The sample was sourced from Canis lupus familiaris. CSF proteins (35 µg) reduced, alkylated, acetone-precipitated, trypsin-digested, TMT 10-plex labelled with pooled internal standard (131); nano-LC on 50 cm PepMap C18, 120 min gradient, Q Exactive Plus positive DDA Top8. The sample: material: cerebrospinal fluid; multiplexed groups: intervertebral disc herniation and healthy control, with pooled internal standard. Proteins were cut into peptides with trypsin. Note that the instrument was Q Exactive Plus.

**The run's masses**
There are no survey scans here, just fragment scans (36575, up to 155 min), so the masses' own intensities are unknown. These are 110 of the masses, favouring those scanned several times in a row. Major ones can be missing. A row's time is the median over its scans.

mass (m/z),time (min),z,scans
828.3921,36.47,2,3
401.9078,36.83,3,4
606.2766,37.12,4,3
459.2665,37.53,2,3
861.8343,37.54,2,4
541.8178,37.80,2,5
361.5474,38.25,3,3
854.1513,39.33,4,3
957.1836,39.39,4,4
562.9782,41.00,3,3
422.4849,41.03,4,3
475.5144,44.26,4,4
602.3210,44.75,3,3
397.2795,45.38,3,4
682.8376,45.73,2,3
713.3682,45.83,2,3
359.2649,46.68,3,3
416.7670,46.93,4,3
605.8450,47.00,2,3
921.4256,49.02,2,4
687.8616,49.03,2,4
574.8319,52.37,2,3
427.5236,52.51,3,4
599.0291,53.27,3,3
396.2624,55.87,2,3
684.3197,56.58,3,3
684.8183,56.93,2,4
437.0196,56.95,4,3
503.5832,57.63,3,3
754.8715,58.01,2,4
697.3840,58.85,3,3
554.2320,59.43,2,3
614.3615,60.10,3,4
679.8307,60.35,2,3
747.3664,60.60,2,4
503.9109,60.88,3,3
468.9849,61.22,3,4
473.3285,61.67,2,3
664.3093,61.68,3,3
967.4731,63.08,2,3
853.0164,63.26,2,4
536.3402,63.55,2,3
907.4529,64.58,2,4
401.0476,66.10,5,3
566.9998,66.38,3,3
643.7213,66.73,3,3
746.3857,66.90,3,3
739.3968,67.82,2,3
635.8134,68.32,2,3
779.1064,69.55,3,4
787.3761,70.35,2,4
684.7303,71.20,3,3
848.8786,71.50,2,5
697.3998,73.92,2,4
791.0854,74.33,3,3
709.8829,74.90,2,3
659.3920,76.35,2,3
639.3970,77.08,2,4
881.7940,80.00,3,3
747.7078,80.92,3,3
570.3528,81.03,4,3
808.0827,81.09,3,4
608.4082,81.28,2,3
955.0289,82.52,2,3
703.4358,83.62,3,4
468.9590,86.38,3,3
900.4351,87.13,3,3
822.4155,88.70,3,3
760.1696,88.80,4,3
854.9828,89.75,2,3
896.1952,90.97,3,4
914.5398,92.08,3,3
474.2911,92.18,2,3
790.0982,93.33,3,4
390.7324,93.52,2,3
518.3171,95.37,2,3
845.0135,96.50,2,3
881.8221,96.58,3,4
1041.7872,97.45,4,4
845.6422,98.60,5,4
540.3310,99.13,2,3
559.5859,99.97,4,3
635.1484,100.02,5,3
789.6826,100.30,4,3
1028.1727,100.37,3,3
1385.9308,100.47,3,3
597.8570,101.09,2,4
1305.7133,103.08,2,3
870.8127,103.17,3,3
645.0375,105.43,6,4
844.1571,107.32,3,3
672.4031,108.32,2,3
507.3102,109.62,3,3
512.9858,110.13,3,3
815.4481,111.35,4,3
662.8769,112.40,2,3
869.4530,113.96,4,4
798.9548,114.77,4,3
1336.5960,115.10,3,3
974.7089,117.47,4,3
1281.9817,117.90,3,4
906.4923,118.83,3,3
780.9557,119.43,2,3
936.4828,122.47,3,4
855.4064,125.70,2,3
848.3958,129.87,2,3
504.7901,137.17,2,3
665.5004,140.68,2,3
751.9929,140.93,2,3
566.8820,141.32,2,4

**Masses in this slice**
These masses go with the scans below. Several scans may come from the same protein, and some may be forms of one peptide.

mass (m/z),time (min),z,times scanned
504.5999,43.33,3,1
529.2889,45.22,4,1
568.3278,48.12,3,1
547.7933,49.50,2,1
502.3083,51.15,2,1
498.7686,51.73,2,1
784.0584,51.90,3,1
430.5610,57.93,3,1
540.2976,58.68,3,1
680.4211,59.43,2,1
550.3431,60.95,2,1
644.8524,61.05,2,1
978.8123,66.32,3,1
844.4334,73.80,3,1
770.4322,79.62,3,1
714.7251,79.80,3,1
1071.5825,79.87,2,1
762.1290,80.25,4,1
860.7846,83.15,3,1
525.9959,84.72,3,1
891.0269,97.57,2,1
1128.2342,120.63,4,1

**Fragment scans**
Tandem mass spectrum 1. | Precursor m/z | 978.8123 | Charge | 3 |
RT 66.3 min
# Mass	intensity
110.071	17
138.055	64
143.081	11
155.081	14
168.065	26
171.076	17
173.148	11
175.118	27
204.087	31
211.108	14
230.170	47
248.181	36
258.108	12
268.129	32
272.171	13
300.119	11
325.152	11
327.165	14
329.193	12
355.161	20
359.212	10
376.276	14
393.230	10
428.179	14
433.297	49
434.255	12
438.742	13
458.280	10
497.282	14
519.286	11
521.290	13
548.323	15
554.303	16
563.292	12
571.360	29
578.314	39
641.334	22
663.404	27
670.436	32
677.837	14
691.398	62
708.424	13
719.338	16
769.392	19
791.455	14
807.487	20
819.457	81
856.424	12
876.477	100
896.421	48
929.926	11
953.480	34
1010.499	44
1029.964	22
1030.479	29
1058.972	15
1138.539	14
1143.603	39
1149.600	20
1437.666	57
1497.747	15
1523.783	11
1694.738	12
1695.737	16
Possible peptides:
1) [+229.1629]-GFSGLQGPP[+15.9949]GPP[+15.9949]GSP[+15.9949]GEQGPSGASGPAGPR (65%)
Source protein: Collagen alpha-1(I) chain (COL1A1, Q9XSJ7), if the peptide is right
Peak annotations: 143.081 -> int. P[+15.9949]G-CO, 155.081 -> int. GP, 171.076 -> int. P[+15.9949]G, 175.118 -> y1, 211.108 -> int. PP[+15.9949], 230.170 -> tag ion, 258.108 -> int. EQ, 268.129 -> int. GPP[+15.9949], 272.171 -> y2, 300.119 -> int. P[+15.9949]GE, 325.152 -> int. GPP[+15.9949]G, 329.193 -> y3, 355.161 -> int. PP[+15.9949]GS, 428.179 -> int. P[+15.9949]GEQ, 434.255 -> b2, 497.282 -> y5, 521.290 -> b3, 554.303 -> y6, 578.314 -> b4, 641.334 -> y7, 663.404 -> a5, 691.398 -> b5, 719.338 -> y16²⁺, 769.392 -> y9, 791.455 -> a6, 819.457 -> b6, 856.424 -> y10, 876.477 -> b7, 896.421 -> y20²⁺, 953.480 -> y11, 1010.499 -> y12, 1029.964 -> y23²⁺, 1143.603 -> b10, 1437.666 -> y16, 1497.747 -> b14

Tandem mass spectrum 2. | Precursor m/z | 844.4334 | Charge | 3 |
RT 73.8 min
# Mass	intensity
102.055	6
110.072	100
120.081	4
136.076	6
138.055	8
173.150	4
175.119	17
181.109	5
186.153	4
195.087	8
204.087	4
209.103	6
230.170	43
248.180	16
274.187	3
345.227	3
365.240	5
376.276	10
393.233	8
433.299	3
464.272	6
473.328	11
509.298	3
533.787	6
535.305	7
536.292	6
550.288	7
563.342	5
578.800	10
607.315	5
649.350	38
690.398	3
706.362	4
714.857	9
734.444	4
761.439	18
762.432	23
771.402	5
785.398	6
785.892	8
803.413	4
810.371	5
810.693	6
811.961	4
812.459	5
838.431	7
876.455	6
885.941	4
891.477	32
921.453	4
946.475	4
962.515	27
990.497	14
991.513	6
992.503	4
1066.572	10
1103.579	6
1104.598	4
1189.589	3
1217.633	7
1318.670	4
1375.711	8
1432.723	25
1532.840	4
Possible peptides:
1) [+229.1629]-YAANIEAHGGTNINDAMLTAVR (99%)
Source protein: Inter-alpha-trypsin inhibitor heavy chain 4 (ITIH4, A0A8C0M760)
Peak annotations: 102.055 -> imm(E), 110.072 -> imm(H), 136.076 -> imm(Y), 175.119 -> y1, 181.109 -> int. AH-CO, 195.087 -> int. HG, 209.103 -> int. AH, 230.170 -> tag ion, 274.187 -> y2, 345.227 -> y3, 365.240 -> a1, 393.233 -> b1, 464.272 -> b2, 535.305 -> b3, 550.288 -> b8²⁺, 578.800 -> b9²⁺, 607.315 -> b10²⁺, 649.350 -> b4, 690.398 -> y6, 714.857 -> b12²⁺, 734.444 -> a5, 761.439 -> y7, 762.432 -> b5, 771.402 -> b13²⁺, 785.398 -> y15²⁺, 838.431 -> p-H2O³⁺, 876.455 -> y8, 885.941 -> b15²⁺, 891.477 -> b6, 921.453 -> b16²⁺, 962.515 -> b7, 990.497 -> y9, 1103.579 -> y10, 1217.633 -> y11, 1318.670 -> y12, 1375.711 -> y13, 1432.723 -> y14

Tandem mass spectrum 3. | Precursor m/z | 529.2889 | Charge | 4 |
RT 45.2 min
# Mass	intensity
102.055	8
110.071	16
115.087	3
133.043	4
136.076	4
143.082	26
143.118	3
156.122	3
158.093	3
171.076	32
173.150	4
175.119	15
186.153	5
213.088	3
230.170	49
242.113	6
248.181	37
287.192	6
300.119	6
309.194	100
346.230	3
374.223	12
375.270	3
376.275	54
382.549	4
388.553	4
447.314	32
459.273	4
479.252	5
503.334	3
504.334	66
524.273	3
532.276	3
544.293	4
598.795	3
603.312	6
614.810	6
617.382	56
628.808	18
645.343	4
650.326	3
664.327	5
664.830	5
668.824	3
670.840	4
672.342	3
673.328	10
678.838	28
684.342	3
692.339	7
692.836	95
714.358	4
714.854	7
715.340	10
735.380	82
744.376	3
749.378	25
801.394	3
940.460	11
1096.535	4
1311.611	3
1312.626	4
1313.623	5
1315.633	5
Possible peptides:
1) [+229.1629]-GSP[+15.9949]GEAGRP[+15.9949]GEAGLP[+15.9949]GAK[+229.1629] (75%)
Source protein: Collagen alpha-1(I) chain (COL1A1, Q9XSJ7), if the peptide is right
Peak annotations: 102.055 -> imm(E), 143.082 -> int. P[+15.9949]G-CO, 171.076 -> int. P[+15.9949]G, 230.170 -> tag ion, 242.113 -> int. P[+15.9949]GA, 287.192 -> b1, 300.119 -> int. P[+15.9949]GE, 309.194 -> y4²⁺, 346.230 -> a2, 374.223 -> b2, 376.275 -> y1, 447.314 -> y2, 459.273 -> a3, 479.252 -> b8²⁺, 504.334 -> y3, 544.293 -> b4, 617.382 -> y4, 628.808 -> b11²⁺, 664.327 -> b12²⁺, 664.830 -> b12²⁺ isotope, 692.836 -> b13²⁺, 744.376 -> b6, 749.378 -> b14²⁺, 801.394 -> b7, 940.460 -> b8-NH3

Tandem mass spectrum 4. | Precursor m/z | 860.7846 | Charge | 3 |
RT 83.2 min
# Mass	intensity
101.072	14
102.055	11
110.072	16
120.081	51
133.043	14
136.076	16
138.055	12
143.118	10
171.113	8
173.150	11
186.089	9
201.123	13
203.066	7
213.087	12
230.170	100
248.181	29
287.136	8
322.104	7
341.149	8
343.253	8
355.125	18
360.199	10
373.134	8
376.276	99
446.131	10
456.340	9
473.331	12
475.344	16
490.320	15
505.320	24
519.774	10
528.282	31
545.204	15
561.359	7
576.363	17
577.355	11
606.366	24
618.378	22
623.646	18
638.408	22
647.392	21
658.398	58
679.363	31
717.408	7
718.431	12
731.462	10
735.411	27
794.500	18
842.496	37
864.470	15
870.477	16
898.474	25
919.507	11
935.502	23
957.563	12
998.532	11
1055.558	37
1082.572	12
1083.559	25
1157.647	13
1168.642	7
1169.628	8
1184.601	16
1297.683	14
Possible peptides:
1) [+229.1629]-LLSDPDQGIEVTGQYETEK[+229.1629] (99%)
Source protein: Inter-alpha-trypsin inhibitor heavy chain 4 (ITIH4, A0A8C0M760)
Peak annotations: 101.072 -> imm(Q), 102.055 -> imm(E), 136.076 -> imm(Y), 230.170 -> tag ion, 287.136 -> int. TGQ, 341.149 -> int. PDQ, 343.253 -> b1, 376.276 -> y1, 456.340 -> b2, 505.320 -> y2, 606.366 -> y3, 658.398 -> b4, 735.411 -> y4, 870.477 -> b6, 898.474 -> y5, 998.532 -> b7, 1055.558 -> b8, 1083.559 -> y7, 1168.642 -> b9, 1184.601 -> y8, 1297.683 -> b10

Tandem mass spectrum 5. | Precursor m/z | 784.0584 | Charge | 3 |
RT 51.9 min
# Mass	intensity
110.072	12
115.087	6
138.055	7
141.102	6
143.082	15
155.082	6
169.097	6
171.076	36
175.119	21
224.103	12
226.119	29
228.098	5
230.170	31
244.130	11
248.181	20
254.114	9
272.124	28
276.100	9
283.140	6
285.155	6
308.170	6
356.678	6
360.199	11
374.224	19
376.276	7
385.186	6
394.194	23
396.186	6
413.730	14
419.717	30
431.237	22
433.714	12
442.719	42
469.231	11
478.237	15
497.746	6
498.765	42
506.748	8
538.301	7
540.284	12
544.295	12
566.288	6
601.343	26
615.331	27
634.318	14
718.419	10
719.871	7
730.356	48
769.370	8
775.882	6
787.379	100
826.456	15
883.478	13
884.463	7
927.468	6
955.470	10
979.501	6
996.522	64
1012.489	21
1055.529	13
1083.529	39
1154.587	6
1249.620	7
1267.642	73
Possible peptides:
1) [+229.1629]-GSP[+15.9949]GADGPAGAP[+15.9949]GTP[+15.9949]GPQGIAGQR (75%)
Source protein: Collagen alpha-1(I) chain (COL1A1, Q9XSJ7), if the peptide is right
Peak annotations: 141.102 -> int. PA-CO, 143.082 -> int. P[+15.9949]G-CO, 155.082 -> int. GP, 169.097 -> int. PA, 171.076 -> int. P[+15.9949]G, 175.119 -> y1, 226.119 -> int. PQ, 230.170 -> tag ion, 254.114 -> int. P[+15.9949]GT-H2O, 272.124 -> int. P[+15.9949]GT, 283.140 -> int. GPQ, 360.199 -> y3, 374.224 -> b2, 396.186 -> int. P[+15.9949]GPQ, 413.730 -> y8²⁺, 431.237 -> y4, 498.765 -> y10²⁺, 540.284 -> y11-H2O²⁺, 544.295 -> b4, 601.343 -> y6, 615.331 -> b5, 634.318 -> y13²⁺, 730.356 -> b6, 769.370 -> b7-H2O, 787.379 -> b7, 826.456 -> y8, 883.478 -> y9, 927.468 -> a9, 955.470 -> b9, 979.501 -> y10-NH3, 996.522 -> y10, 1012.489 -> b10, 1055.529 -> a11, 1083.529 -> b11, 1154.587 -> y12, 1249.620 -> y13-H2O, 1267.642 -> y13

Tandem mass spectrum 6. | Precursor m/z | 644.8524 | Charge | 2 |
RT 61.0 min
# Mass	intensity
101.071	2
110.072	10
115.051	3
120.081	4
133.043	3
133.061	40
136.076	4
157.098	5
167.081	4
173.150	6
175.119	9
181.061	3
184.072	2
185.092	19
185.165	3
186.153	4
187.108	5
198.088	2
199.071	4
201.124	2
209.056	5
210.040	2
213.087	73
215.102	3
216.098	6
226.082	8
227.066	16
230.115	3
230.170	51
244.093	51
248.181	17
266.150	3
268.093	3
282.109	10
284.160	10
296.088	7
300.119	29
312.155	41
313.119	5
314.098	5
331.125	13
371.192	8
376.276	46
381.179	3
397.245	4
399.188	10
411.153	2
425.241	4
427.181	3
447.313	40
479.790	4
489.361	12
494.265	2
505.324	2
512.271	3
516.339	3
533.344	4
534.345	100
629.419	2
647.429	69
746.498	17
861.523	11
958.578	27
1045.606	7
Possible peptides:
1) DQSPDVLSAK[+229.1629] (99%)
Source protein: Inter-alpha-trypsin inhibitor heavy chain 4 (ITIH4, A0A8C0M760)
Peak annotations: 101.071 -> imm(Q), 157.098 -> int. SP-CO, 167.081 -> int. SP-H2O, 185.092 -> int. SP, 187.108 -> int. DV-CO, 201.124 -> int. LS, 213.087 -> int. PD, 215.102 -> int. DV, 216.098 -> a2, 226.082 -> b2-H2O, 227.066 -> b2-NH3, 230.170 -> tag ion, 244.093 -> b2, 282.109 -> int. SPD-H2O, 300.119 -> int. SPD, 312.155 -> int. PDV, 314.098 -> b3-NH3, 331.125 -> b3, 376.276 -> y1, 399.188 -> int. SPDV, 411.153 -> b4-NH3, 425.241 -> int. PDVL, 447.313 -> y2, 479.790 -> y7²⁺, 512.271 -> int. PDVLS, 516.339 -> y3-H2O, 534.345 -> y3, 629.419 -> y4-H2O, 647.429 -> y4, 746.498 -> y5, 861.523 -> y6, 958.578 -> y7, 1045.606 -> y8

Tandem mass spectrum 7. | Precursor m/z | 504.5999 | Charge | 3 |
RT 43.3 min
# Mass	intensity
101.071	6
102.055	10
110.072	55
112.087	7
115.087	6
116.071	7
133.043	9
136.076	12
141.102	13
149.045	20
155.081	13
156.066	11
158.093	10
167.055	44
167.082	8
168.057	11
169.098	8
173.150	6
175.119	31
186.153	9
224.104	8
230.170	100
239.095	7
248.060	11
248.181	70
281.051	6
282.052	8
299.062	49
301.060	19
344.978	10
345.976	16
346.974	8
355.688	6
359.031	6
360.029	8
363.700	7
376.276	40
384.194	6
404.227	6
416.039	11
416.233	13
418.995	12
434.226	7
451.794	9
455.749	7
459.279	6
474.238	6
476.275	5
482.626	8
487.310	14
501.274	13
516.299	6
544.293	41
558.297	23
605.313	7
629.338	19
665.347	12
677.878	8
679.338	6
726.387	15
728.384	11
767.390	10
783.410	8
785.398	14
Possible peptides:
1) [+229.1629]-GEAGPSGPAGPTGAR as its M+1 isotope (99%)
Source protein: Collagen alpha-1(I) chain (COL1A1, Q9XSJ7)
Peak annotations: 102.055 -> imm(E), 112.087 -> imm(R-NH3), 158.093 -> y1-NH3, 175.119 -> y1, 230.170 -> tag ion, 363.700 -> y8²⁺, 404.227 -> y4, 416.233 -> b2, 459.279 -> a3, 501.274 -> y5, 516.299 -> a4, 544.293 -> b4, 558.297 -> y6, 629.338 -> y7, 726.387 -> y8, 728.384 -> b6, 767.390 -> b7-H2O, 783.410 -> y9, 785.398 -> b7

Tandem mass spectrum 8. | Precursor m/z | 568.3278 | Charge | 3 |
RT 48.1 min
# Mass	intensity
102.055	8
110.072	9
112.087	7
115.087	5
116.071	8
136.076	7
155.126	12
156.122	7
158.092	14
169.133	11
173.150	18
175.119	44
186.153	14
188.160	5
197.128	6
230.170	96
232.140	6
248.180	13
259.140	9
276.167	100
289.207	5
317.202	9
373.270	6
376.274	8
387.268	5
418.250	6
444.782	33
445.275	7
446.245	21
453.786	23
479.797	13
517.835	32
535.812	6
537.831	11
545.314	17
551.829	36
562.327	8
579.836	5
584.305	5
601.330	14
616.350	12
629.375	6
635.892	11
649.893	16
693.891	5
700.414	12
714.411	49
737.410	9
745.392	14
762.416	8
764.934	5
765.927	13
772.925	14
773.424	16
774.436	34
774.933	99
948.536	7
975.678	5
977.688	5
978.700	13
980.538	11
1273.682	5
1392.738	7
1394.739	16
Possible peptides:
1) [+229.1629]-SEVAEK[+229.1629]PVETR (99%)
Source protein: Inter-alpha-trypsin inhibitor heavy chain 4 (ITIH4, A0A8C0M760)
Peak annotations: 102.055 -> imm(E), 112.087 -> imm(R-NH3), 158.092 -> y1-NH3, 175.119 -> y1, 230.170 -> tag ion, 259.140 -> y2-NH3, 276.167 -> y2, 289.207 -> a1, 317.202 -> b1, 418.250 -> a2, 446.245 -> b2, 479.797 -> y6²⁺, 545.314 -> b3, 551.829 -> b6²⁺, 562.327 -> p-H2O³⁺, 579.836 -> y8²⁺, 584.305 -> y5-NH3, 601.330 -> y5, 616.350 -> b4, 629.375 -> y9²⁺, 649.893 -> b8²⁺, 693.891 -> y10²⁺, 714.411 -> b9²⁺, 745.392 -> b5, 764.934 -> b10²⁺

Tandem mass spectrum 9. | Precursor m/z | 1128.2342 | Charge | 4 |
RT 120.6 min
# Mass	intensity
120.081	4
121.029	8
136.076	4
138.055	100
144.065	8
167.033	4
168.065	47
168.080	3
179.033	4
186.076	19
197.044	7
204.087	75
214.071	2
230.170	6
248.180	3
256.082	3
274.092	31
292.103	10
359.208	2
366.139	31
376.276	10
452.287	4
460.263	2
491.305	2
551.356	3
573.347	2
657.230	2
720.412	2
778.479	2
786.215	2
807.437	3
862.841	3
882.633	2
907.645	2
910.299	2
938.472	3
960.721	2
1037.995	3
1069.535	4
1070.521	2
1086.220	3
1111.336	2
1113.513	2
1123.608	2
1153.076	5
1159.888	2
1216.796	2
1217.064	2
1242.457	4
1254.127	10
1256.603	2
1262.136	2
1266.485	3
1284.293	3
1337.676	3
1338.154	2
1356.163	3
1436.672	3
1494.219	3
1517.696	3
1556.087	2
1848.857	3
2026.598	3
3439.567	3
Possible peptides:
1) [+229.1629]-ETLFSMMPGLNM[+15.9949]TMDK[+229.1629] plus an N-glycan near 2190 Da; its composition is open (90%)
Source protein: Inter-alpha-trypsin inhibitor heavy chain 4 (ITIH4, A0A8C0M760)
Peak annotations: 120.081 -> imm(F), 138.055 -> HexNAc fragment oxonium, 144.065 -> HexNAc fragment oxonium, 168.065 -> HexNAc-2H2O oxonium, 186.076 -> HexNAc-H2O oxonium, 204.087 -> HexNAc oxonium, 230.170 -> tag ion, 274.092 -> NeuAc-H2O oxonium, 292.103 -> NeuAc oxonium, 359.208 -> b1, 366.139 -> HexHexNAc oxonium, 376.276 -> y1, 460.263 -> b2, 491.305 -> y2, 573.347 -> b3, 657.230 -> HexHexNAcNeuAc oxonium, 720.412 -> b4, 807.437 -> b5, 938.472 -> b6, 1069.535 -> b7, 1262.136 -> Y1²⁺, 1436.672 -> Y2+Fuc²⁺

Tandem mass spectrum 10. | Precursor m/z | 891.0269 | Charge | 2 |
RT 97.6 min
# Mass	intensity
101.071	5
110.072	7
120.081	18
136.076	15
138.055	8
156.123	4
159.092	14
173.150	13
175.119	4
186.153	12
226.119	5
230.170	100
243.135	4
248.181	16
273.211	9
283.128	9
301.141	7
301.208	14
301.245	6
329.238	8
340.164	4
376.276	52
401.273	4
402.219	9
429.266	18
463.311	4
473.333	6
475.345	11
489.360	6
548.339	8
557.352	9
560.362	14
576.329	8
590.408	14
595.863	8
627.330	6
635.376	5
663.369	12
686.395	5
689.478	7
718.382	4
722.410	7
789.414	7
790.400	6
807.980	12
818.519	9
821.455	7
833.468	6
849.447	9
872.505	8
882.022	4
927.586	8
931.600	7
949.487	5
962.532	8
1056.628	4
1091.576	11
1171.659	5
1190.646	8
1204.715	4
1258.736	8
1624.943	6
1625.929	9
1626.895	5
Possible peptides:
1) [+229.1629]-AQFSWIEVTLK[+229.1629] as its M+1 isotope (99%)
Source protein: Inter-alpha-trypsin inhibitor heavy chain 4 (ITIH4, A0A8C0M760)
Peak annotations: 101.071 -> imm(Q), 120.081 -> imm(F), 159.092 -> imm(W), 230.170 -> tag ion, 273.211 -> a1, 301.208 -> b1, 376.276 -> y1, 401.273 -> a2, 429.266 -> b2, 489.360 -> y2, 548.339 -> a3, 576.329 -> b3, 590.408 -> y3, 635.376 -> a4, 663.369 -> b4, 689.478 -> y4, 818.519 -> y5, 821.455 -> a5, 849.447 -> b5, 931.600 -> y6, 962.532 -> b6, 1091.576 -> b7, 1190.646 -> b8, 1204.715 -> y8

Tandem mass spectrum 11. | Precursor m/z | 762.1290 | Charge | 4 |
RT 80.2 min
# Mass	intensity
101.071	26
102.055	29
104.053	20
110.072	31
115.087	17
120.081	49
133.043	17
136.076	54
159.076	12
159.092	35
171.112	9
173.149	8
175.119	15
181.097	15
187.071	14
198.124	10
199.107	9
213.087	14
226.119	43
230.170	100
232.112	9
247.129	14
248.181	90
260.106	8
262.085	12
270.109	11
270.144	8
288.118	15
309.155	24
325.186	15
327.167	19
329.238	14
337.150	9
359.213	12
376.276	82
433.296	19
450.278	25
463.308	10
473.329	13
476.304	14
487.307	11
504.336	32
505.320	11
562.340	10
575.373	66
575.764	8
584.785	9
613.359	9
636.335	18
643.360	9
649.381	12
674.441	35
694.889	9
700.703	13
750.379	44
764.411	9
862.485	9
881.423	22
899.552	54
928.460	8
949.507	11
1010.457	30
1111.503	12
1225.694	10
Possible peptides:
1) [+229.1629]-VFC[+57.0215]NMETGETC[+57.0215]VYPTQPQVAQK[+229.1629] (99%)
Source protein: Collagen alpha-1(I) chain (COL1A1, Q9XSJ7)
Peak annotations: 101.071 -> imm(Q), 102.055 -> imm(E), 104.053 -> imm(M), 120.081 -> imm(F), 133.043 -> imm(C(cam)), 136.076 -> imm(Y), 159.076 -> int. TG, 171.112 -> int. VA, 181.097 -> int. PT-H2O, 187.071 -> int. GE, 198.124 -> int. QP-CO, 199.107 -> int. PT, 226.119 -> int. QP, 230.170 -> tag ion, 232.112 -> int. C[+57.0215]V-CO, 260.106 -> int. C[+57.0215]V, 262.085 -> int. TC[+57.0215], 270.109 -> int. ETG-H2O, 288.118 -> int. ETG, 309.155 -> int. PTQ-H2O, 325.186 -> int. PQV, 327.167 -> int. PTQ, 329.238 -> b1, 376.276 -> y1, 450.278 -> y6²⁺, 476.304 -> b2, 487.307 -> y2-NH3, 504.336 -> y2, 575.373 -> y3, 613.359 -> y9²⁺, 636.335 -> b3, 674.441 -> y4, 694.889 -> y10²⁺, 750.379 -> b4, 881.423 -> b5, 899.552 -> y6, 1010.457 -> b6, 1111.503 -> b7, 1225.694 -> y9

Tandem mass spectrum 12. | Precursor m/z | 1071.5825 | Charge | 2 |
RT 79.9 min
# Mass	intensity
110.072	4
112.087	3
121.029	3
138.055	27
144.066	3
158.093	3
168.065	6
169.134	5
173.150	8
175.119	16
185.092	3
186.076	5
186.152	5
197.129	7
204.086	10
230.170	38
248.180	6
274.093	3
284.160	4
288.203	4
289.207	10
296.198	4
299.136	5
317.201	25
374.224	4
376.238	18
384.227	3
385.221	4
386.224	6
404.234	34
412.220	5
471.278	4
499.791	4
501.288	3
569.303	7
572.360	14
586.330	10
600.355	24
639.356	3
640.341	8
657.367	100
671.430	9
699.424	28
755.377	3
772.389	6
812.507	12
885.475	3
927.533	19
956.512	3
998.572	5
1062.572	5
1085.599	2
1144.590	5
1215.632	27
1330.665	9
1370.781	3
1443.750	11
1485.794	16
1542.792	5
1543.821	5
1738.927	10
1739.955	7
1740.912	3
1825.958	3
Possible peptides:
1) [+229.1629]-SSPVVIDASTAIDAPSNLR (99%)
Source protein: Fibronectin (FN1, A0A8C0T611)
Peak annotations: 112.087 -> imm(R-NH3), 158.093 -> y1-NH3, 169.134 -> int. PV-CO, 175.119 -> y1, 185.092 -> int. SP, 197.129 -> int. PV, 230.170 -> tag ion, 284.160 -> int. SPV, 288.203 -> y2, 289.207 -> a1, 296.198 -> int. PVV, 299.136 -> int. PSN, 317.201 -> b1, 376.238 -> a2, 385.221 -> y3-NH3, 386.224 -> b2-H2O, 404.234 -> b2, 412.220 -> int. PSNL, 501.288 -> b3, 569.303 -> y5-NH3, 572.360 -> a4, 586.330 -> y5, 600.355 -> b4, 639.356 -> y6-H2O, 640.341 -> y6-NH3, 657.367 -> y6, 671.430 -> a5, 699.424 -> b5, 755.377 -> y7-NH3, 772.389 -> y7, 812.507 -> b6, 885.475 -> y8, 927.533 -> b7, 956.512 -> y9, 998.572 -> b8, 1062.572 -> p-H2O²⁺, 1085.599 -> b9, 1144.590 -> y11, 1215.632 -> y12, 1330.665 -> y13, 1370.781 -> b12, 1443.750 -> y14, 1485.794 -> b13, 1542.792 -> y15, 1738.927 -> y17, 1740.912 -> b16, 1825.958 -> y18

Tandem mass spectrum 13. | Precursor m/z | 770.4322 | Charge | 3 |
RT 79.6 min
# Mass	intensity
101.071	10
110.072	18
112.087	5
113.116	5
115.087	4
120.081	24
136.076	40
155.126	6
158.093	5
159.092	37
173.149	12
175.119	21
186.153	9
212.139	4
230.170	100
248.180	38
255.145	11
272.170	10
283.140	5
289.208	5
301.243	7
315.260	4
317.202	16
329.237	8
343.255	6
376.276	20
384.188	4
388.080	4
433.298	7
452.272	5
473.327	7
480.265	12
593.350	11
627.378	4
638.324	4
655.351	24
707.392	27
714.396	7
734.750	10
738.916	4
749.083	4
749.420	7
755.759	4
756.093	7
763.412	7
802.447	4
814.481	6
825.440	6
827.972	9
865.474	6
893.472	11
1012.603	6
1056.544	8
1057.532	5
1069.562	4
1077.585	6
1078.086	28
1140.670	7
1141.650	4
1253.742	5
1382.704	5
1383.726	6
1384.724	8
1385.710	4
Possible peptides:
1) [+229.1629]-SYLNWYLQK[+229.1629]PGQTPR (99%)
Source protein: Ig-like domain-containing protein (A0A8C0SLK7)
Peak annotations: 101.071 -> imm(Q), 112.087 -> imm(R-NH3), 136.076 -> imm(Y), 158.093 -> y1-NH3, 159.092 -> imm(W), 175.119 -> y1, 230.170 -> tag ion, 255.145 -> y2-NH3, 272.170 -> y2, 283.140 -> int. PGQ, 289.208 -> a1, 317.202 -> b1, 384.188 -> int. PGQT, 452.272 -> a2, 480.265 -> b2, 593.350 -> b3, 627.378 -> y9²⁺, 638.324 -> y6-NH3, 655.351 -> y6, 707.392 -> b4, 827.972 -> b9²⁺, 865.474 -> a5, 893.472 -> b5, 1012.603 -> y7, 1056.544 -> b6, 1140.670 -> y8, 1253.742 -> y9

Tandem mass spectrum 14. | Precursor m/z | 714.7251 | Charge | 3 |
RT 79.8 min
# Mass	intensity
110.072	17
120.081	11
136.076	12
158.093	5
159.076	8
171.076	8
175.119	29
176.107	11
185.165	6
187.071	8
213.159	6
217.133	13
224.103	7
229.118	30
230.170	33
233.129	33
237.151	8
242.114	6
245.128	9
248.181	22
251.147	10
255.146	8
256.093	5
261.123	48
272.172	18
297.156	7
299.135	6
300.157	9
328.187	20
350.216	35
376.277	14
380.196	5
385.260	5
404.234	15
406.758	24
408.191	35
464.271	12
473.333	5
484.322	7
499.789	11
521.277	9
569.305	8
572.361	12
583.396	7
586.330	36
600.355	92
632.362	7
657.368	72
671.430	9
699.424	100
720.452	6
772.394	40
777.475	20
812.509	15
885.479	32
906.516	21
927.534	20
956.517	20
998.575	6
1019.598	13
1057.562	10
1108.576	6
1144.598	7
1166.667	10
The same neutral mass as scan 12, in a different charge state and at about the same time. Shared peaks include scan 12's b8, y1, y5, y6, y7, y8, y9 and y11.
Possible peptides:
1) [+229.1629]-SSPVVIDASTAIDAPSNLR (99%)
Source protein: Fibronectin (FN1, A0A8C0T611)
Peak annotations: 158.093 -> y1-NH3, 159.076 -> int. AS, 175.119 -> y1, 185.165 -> int. VI-CO, 187.071 -> int. DA, 213.159 -> int. VI, 229.118 -> int. ID, 230.170 -> tag ion, 299.135 -> int. PSN, 300.157 -> int. IDA, 328.187 -> int. VID, 404.234 -> b2, 569.305 -> y5-NH3, 572.361 -> a4, 586.330 -> y5, 600.355 -> b4, 657.368 -> y6, 671.430 -> a5, 699.424 -> b5, 772.394 -> y7, 812.509 -> b6, 885.479 -> y8, 927.534 -> b7, 956.517 -> y9, 998.575 -> b8, 1057.562 -> y10, 1144.598 -> y11

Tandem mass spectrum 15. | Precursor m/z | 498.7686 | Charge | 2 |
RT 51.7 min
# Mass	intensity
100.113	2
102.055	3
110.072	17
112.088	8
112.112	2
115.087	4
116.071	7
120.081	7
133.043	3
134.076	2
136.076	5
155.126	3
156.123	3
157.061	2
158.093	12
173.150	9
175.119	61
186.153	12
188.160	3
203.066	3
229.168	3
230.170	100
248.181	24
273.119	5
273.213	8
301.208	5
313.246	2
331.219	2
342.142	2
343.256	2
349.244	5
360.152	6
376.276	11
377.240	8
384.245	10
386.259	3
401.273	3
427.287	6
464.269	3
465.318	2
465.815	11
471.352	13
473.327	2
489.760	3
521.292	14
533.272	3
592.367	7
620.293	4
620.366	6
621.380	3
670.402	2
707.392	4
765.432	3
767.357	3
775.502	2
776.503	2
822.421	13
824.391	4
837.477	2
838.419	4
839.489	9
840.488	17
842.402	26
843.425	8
Possible peptides:
1) [+229.1629]-FSGVSDR (99%)
Source protein: Ig-like domain-containing protein (A0A8C0SLK7)
Peak annotations: 112.088 -> imm(R-NH3), 120.081 -> imm(F), 158.093 -> y1-NH3, 175.119 -> y1, 230.170 -> tag ion, 273.119 -> y2-NH3, 349.244 -> a1, 360.152 -> y3-NH3, 377.240 -> b1, 464.269 -> b2, 489.760 -> p-H2O²⁺, 521.292 -> b3, 533.272 -> y5, 592.367 -> a4, 620.293 -> y6, 620.366 -> b4, 707.392 -> b5, 822.421 -> b6

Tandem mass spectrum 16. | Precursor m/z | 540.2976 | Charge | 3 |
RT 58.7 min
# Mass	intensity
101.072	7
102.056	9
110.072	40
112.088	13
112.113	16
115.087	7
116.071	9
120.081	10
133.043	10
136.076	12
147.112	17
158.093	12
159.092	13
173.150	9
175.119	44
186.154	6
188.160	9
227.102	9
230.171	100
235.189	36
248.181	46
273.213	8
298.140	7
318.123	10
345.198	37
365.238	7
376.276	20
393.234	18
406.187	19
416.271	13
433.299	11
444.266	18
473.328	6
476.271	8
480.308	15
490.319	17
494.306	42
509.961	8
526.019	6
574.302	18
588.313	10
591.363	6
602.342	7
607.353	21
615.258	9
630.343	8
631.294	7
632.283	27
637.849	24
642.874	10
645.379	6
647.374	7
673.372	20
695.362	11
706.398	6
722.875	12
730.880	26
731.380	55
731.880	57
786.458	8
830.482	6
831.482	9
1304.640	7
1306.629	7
Possible peptides:
1) [+229.1629]-DVWK[+229.1629]PEAC[+57.0215]R (99%)
Source protein: Collagen alpha-1(I) chain (COL1A1, Q9XSJ7)
Peak annotations: 102.056 -> imm(E), 112.088 -> imm(R-NH3), 133.043 -> imm(C(cam)), 158.093 -> y1-NH3, 159.092 -> imm(W), 175.119 -> y1, 230.171 -> tag ion, 298.140 -> int. PEA, 318.123 -> y2-NH3, 345.198 -> b1, 406.187 -> y3, 416.271 -> a2, 444.266 -> b2, 494.306 -> b4²⁺, 588.313 -> y7²⁺, 607.353 -> b6²⁺, 615.258 -> y5-NH3, 630.343 -> b3, 632.283 -> y5, 637.849 -> y8²⁺, 642.874 -> b7²⁺

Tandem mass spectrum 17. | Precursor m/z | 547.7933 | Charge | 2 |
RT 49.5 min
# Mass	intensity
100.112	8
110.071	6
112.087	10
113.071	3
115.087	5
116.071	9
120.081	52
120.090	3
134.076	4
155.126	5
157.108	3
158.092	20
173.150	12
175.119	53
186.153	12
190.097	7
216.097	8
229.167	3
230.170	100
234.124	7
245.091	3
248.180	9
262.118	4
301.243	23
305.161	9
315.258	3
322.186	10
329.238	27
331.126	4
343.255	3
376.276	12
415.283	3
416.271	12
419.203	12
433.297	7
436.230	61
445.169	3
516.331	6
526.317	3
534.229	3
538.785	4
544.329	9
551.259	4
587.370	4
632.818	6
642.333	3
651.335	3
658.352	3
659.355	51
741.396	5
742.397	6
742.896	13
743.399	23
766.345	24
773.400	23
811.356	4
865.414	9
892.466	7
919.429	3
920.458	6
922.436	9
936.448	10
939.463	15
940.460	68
Possible peptides:
1) [+229.1629]-VSQDNFR (99%)
Source protein: Inter-alpha-trypsin inhibitor heavy chain 4 (ITIH4, A0A8C0M760)
Peak annotations: 112.087 -> imm(R-NH3), 120.081 -> imm(F), 157.108 -> y1-H2O, 158.092 -> y1-NH3, 175.119 -> y1, 216.097 -> int. SQ, 230.170 -> tag ion, 234.124 -> int. NF-CO, 262.118 -> int. NF, 301.243 -> a1, 305.161 -> y2-NH3, 322.186 -> y2, 329.238 -> b1, 331.126 -> int. SQD, 416.271 -> b2, 419.203 -> y3-NH3, 436.230 -> y3, 445.169 -> int. SQDN, 516.331 -> a3, 526.317 -> b3-H2O, 534.229 -> y4-NH3, 538.785 -> p-H2O²⁺, 544.329 -> b3, 551.259 -> y4, 642.333 -> b4-NH3, 659.355 -> b4, 766.345 -> y6, 773.400 -> b5, 892.466 -> a6, 920.458 -> b6

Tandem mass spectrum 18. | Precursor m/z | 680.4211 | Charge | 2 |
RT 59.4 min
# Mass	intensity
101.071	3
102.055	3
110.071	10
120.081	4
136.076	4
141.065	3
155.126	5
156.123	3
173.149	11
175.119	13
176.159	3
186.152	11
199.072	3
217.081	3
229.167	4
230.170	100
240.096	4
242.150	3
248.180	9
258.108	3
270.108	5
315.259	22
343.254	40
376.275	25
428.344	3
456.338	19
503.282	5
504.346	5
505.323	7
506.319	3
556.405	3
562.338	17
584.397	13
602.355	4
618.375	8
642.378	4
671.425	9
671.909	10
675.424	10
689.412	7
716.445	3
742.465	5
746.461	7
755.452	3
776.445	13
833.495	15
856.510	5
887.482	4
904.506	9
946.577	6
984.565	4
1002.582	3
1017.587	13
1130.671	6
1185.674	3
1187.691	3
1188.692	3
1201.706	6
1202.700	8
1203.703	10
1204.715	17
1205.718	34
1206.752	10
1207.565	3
Possible peptides:
1) [+229.1629]-LLQSANQK[+229.1629] (99%)
Source protein: Inter-alpha-trypsin inhibitor heavy chain 4 (ITIH4, A0A8C0M760)
Peak annotations: 101.071 -> imm(Q), 230.170 -> tag ion, 315.259 -> a1, 343.254 -> b1, 376.275 -> y1, 428.344 -> a2, 456.338 -> b2, 556.405 -> a3, 584.397 -> b3, 618.375 -> y3, 671.425 -> b4, 671.909 -> p-NH3²⁺, 689.412 -> y4, 742.465 -> b5, 776.445 -> y5, 856.510 -> b6, 887.482 -> y6-NH3, 904.506 -> y6, 984.565 -> b7, 1017.587 -> y7

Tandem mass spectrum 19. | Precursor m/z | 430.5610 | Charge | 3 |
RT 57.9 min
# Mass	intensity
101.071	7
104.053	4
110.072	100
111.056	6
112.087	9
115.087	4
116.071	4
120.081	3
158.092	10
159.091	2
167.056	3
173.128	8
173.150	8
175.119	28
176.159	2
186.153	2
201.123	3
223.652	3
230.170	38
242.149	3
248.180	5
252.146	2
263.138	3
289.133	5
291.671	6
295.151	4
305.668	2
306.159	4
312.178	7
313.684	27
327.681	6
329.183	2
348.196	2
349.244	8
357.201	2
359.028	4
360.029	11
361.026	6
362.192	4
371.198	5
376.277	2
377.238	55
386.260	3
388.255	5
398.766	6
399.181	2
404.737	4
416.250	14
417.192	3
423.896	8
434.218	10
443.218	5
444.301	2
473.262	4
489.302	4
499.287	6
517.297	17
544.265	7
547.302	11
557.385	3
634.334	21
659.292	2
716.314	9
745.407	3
Possible peptides:
1) [+229.1629]-FPVGDTMHR as its M+1 isotope (99%)
Source protein: Inter-alpha-trypsin inhibitor heavy chain 4 (ITIH4, A0A8C0M760)
Peak annotations: 104.053 -> imm(M), 110.072 -> imm(H), 112.087 -> imm(R-NH3), 120.081 -> imm(F), 158.092 -> y1-NH3, 175.119 -> y1, 230.170 -> tag ion, 295.151 -> y2-NH3, 312.178 -> y2, 349.244 -> a1, 377.238 -> b1, 443.218 -> y3, 544.265 -> y4, 659.292 -> y5, 716.314 -> y6, 745.407 -> b5

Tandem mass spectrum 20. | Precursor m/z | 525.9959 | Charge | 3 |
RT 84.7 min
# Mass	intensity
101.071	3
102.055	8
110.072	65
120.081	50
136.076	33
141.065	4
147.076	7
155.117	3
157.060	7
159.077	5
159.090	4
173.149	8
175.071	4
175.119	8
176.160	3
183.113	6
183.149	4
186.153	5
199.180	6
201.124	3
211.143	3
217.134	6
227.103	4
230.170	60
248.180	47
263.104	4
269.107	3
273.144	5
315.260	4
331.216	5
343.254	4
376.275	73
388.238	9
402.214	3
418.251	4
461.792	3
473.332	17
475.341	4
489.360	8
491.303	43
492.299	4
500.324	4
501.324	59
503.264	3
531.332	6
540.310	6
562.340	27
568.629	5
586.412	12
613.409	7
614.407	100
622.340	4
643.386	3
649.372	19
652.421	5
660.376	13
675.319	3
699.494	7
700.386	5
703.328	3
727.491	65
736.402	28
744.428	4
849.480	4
Possible peptides:
1) [+229.1629]-TGLLLLSSADK[+229.1629] (99%)
Source protein: Inter-alpha-trypsin inhibitor heavy chain 4 (ITIH4, A0A8C0M760)
Peak annotations: 141.065 -> int. SA-H2O, 147.076 -> int. SS-CO, 157.060 -> int. SS-H2O, 159.077 -> int. SA, 175.071 -> int. SS, 183.113 -> int. LS-H2O, 201.124 -> int. LS, 230.170 -> tag ion, 331.216 -> b1, 376.275 -> y1, 388.238 -> b2, 473.332 -> a3, 491.303 -> y2, 501.324 -> b3, 562.340 -> y3, 586.412 -> a4, 614.407 -> b4, 649.372 -> y4, 699.494 -> a5, 727.491 -> b5, 736.402 -> y5, 849.480 -> y6

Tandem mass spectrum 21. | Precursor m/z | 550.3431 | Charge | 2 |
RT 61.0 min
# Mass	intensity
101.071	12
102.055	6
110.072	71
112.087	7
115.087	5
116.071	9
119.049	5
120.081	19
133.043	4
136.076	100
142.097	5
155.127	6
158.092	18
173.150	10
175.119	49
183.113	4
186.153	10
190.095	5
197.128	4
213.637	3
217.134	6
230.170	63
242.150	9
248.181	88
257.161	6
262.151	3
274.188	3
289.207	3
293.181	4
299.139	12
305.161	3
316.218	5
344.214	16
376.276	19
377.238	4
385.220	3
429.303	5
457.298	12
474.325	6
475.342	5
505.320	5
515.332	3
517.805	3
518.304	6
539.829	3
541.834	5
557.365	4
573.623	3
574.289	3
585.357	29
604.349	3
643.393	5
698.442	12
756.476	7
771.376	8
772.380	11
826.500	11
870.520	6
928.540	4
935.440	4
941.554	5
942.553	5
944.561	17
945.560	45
Possible peptides:
1) [+229.1629]-NLQLQVR (99%)
Source protein: Inter-alpha-trypsin inhibitor heavy chain 4 (ITIH4, A0A8C0M760)
Peak annotations: 101.071 -> imm(Q), 112.087 -> imm(R-NH3), 158.092 -> y1-NH3, 175.119 -> y1, 230.170 -> tag ion, 257.161 -> y2-NH3, 274.188 -> y2, 316.218 -> a1, 344.214 -> b1, 385.220 -> y3-NH3, 429.303 -> a2, 457.298 -> b2, 515.332 -> y4, 541.834 -> p-NH3²⁺, 557.365 -> a3, 585.357 -> b3, 643.393 -> y5, 698.442 -> b4, 756.476 -> y6, 826.500 -> b5

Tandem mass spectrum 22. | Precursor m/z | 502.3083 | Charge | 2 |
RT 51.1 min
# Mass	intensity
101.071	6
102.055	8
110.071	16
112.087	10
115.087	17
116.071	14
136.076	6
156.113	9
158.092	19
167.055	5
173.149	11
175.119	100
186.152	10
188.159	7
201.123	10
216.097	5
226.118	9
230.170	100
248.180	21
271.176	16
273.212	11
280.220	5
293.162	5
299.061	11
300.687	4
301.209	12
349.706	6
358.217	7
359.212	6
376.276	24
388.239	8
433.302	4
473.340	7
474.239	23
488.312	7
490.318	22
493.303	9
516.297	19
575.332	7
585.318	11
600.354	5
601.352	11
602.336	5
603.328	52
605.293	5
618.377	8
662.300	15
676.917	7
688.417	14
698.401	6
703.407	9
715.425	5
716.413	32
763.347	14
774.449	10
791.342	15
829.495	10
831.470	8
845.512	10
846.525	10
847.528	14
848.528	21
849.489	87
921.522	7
Possible peptides:
1) [+229.1629]-ASQSLLR (98%)
Source protein: Ig-like domain-containing protein (A0A8C0SLK7)
Peak annotations: 101.071 -> imm(Q), 112.087 -> imm(R-NH3), 158.092 -> y1-NH3, 175.119 -> y1, 230.170 -> tag ion, 271.176 -> y2-NH3, 273.212 -> a1, 301.209 -> b1, 388.239 -> b2, 493.303 -> p-H2O²⁺, 516.297 -> b3, 575.332 -> a4, 585.318 -> b4-H2O, 603.328 -> b4, 688.417 -> a5, 698.401 -> b5-H2O, 703.407 -> y6, 716.413 -> b5, 829.495 -> b6

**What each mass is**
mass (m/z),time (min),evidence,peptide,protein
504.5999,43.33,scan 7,[+229.1629]-GEAGPSGPAGPTGAR as its M+1 isotope,COL1A1
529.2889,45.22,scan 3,[+229.1629]-GSP[+15.9949]GEAGRP[+15.9949]GEAGLP[+15.9949]GAK[+229.1629] (uncertain),"COL1A1, if the peptide is right"
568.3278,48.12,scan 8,[+229.1629]-SEVAEK[+229.1629]PVETR,ITIH4
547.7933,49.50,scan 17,[+229.1629]-VSQDNFR,ITIH4
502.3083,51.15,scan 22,[+229.1629]-ASQSLLR,Ig-like domain-containing protein (A0A8C0SLK7)
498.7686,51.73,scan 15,[+229.1629]-FSGVSDR,Ig-like domain-containing protein (A0A8C0SLK7)
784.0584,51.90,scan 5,[+229.1629]-GSP[+15.9949]GADGPAGAP[+15.9949]GTP[+15.9949]GPQGIAGQR (uncertain),"COL1A1, if the peptide is right"
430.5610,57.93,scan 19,[+229.1629]-FPVGDTMHR as its M+1 isotope,ITIH4
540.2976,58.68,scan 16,[+229.1629]-DVWK[+229.1629]PEAC[+57.0215]R,COL1A1
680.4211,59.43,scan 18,[+229.1629]-LLQSANQK[+229.1629],ITIH4
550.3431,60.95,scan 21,[+229.1629]-NLQLQVR,ITIH4
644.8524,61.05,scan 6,DQSPDVLSAK[+229.1629],ITIH4
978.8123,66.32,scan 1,[+229.1629]-GFSGLQGPP[+15.9949]GPP[+15.9949]GSP[+15.9949]GEQGPSGASGPAGPR (uncertain),"COL1A1, if the peptide is right"
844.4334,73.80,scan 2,[+229.1629]-YAANIEAHGGTNINDAMLTAVR,ITIH4
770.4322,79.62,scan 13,[+229.1629]-SYLNWYLQK[+229.1629]PGQTPR,Ig-like domain-containing protein (A0A8C0SLK7)
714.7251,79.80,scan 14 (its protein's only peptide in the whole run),[+229.1629]-SSPVVIDASTAIDAPSNLR,FN1 (rests on one peptide)
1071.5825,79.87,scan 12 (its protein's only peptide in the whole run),[+229.1629]-SSPVVIDASTAIDAPSNLR,FN1 (rests on one peptide)
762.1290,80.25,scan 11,[+229.1629]-VFC[+57.0215]NMETGETC[+57.0215]VYPTQPQVAQK[+229.1629],COL1A1
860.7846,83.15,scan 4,[+229.1629]-LLSDPDQGIEVTGQYETEK[+229.1629],ITIH4
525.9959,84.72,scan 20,[+229.1629]-TGLLLLSSADK[+229.1629],ITIH4
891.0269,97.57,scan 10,[+229.1629]-AQFSWIEVTLK[+229.1629] as its M+1 isotope,ITIH4
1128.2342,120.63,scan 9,[+229.1629]-ETLFSMMPGLNM[+15.9949]TMDK[+229.1629] carrying about 2190 Da of N-glycan of unsettled composition,ITIH4

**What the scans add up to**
- Scans 2, 4, 6, 8, 9, 10, 17, 18, 19, 20 and 21: 11 peptides of Inter-alpha-trypsin inhibitor heavy chain 4 (ITIH4, A0A8C0M760). These scans cover residues 409-438, 546-552, 568-577, 671-681, 697-705, 815-851 and 872-898 of its 986 residues.
- Scans 7, 11 and 16: 3 peptides of Collagen alpha-1(I) chain (COL1A1, Q9XSJ7). These scans cover residues 47-55, 778-792 and 1285-1306 of its 1460 residues. Scans 1, 3 and 5 may belong here too.
- Scans 13, 15 and 22: 3 peptides of Ig-like domain-containing protein (A0A8C0SLK7). These scans cover residues 45-51, 56-70 and 80-86 of its 162 residues.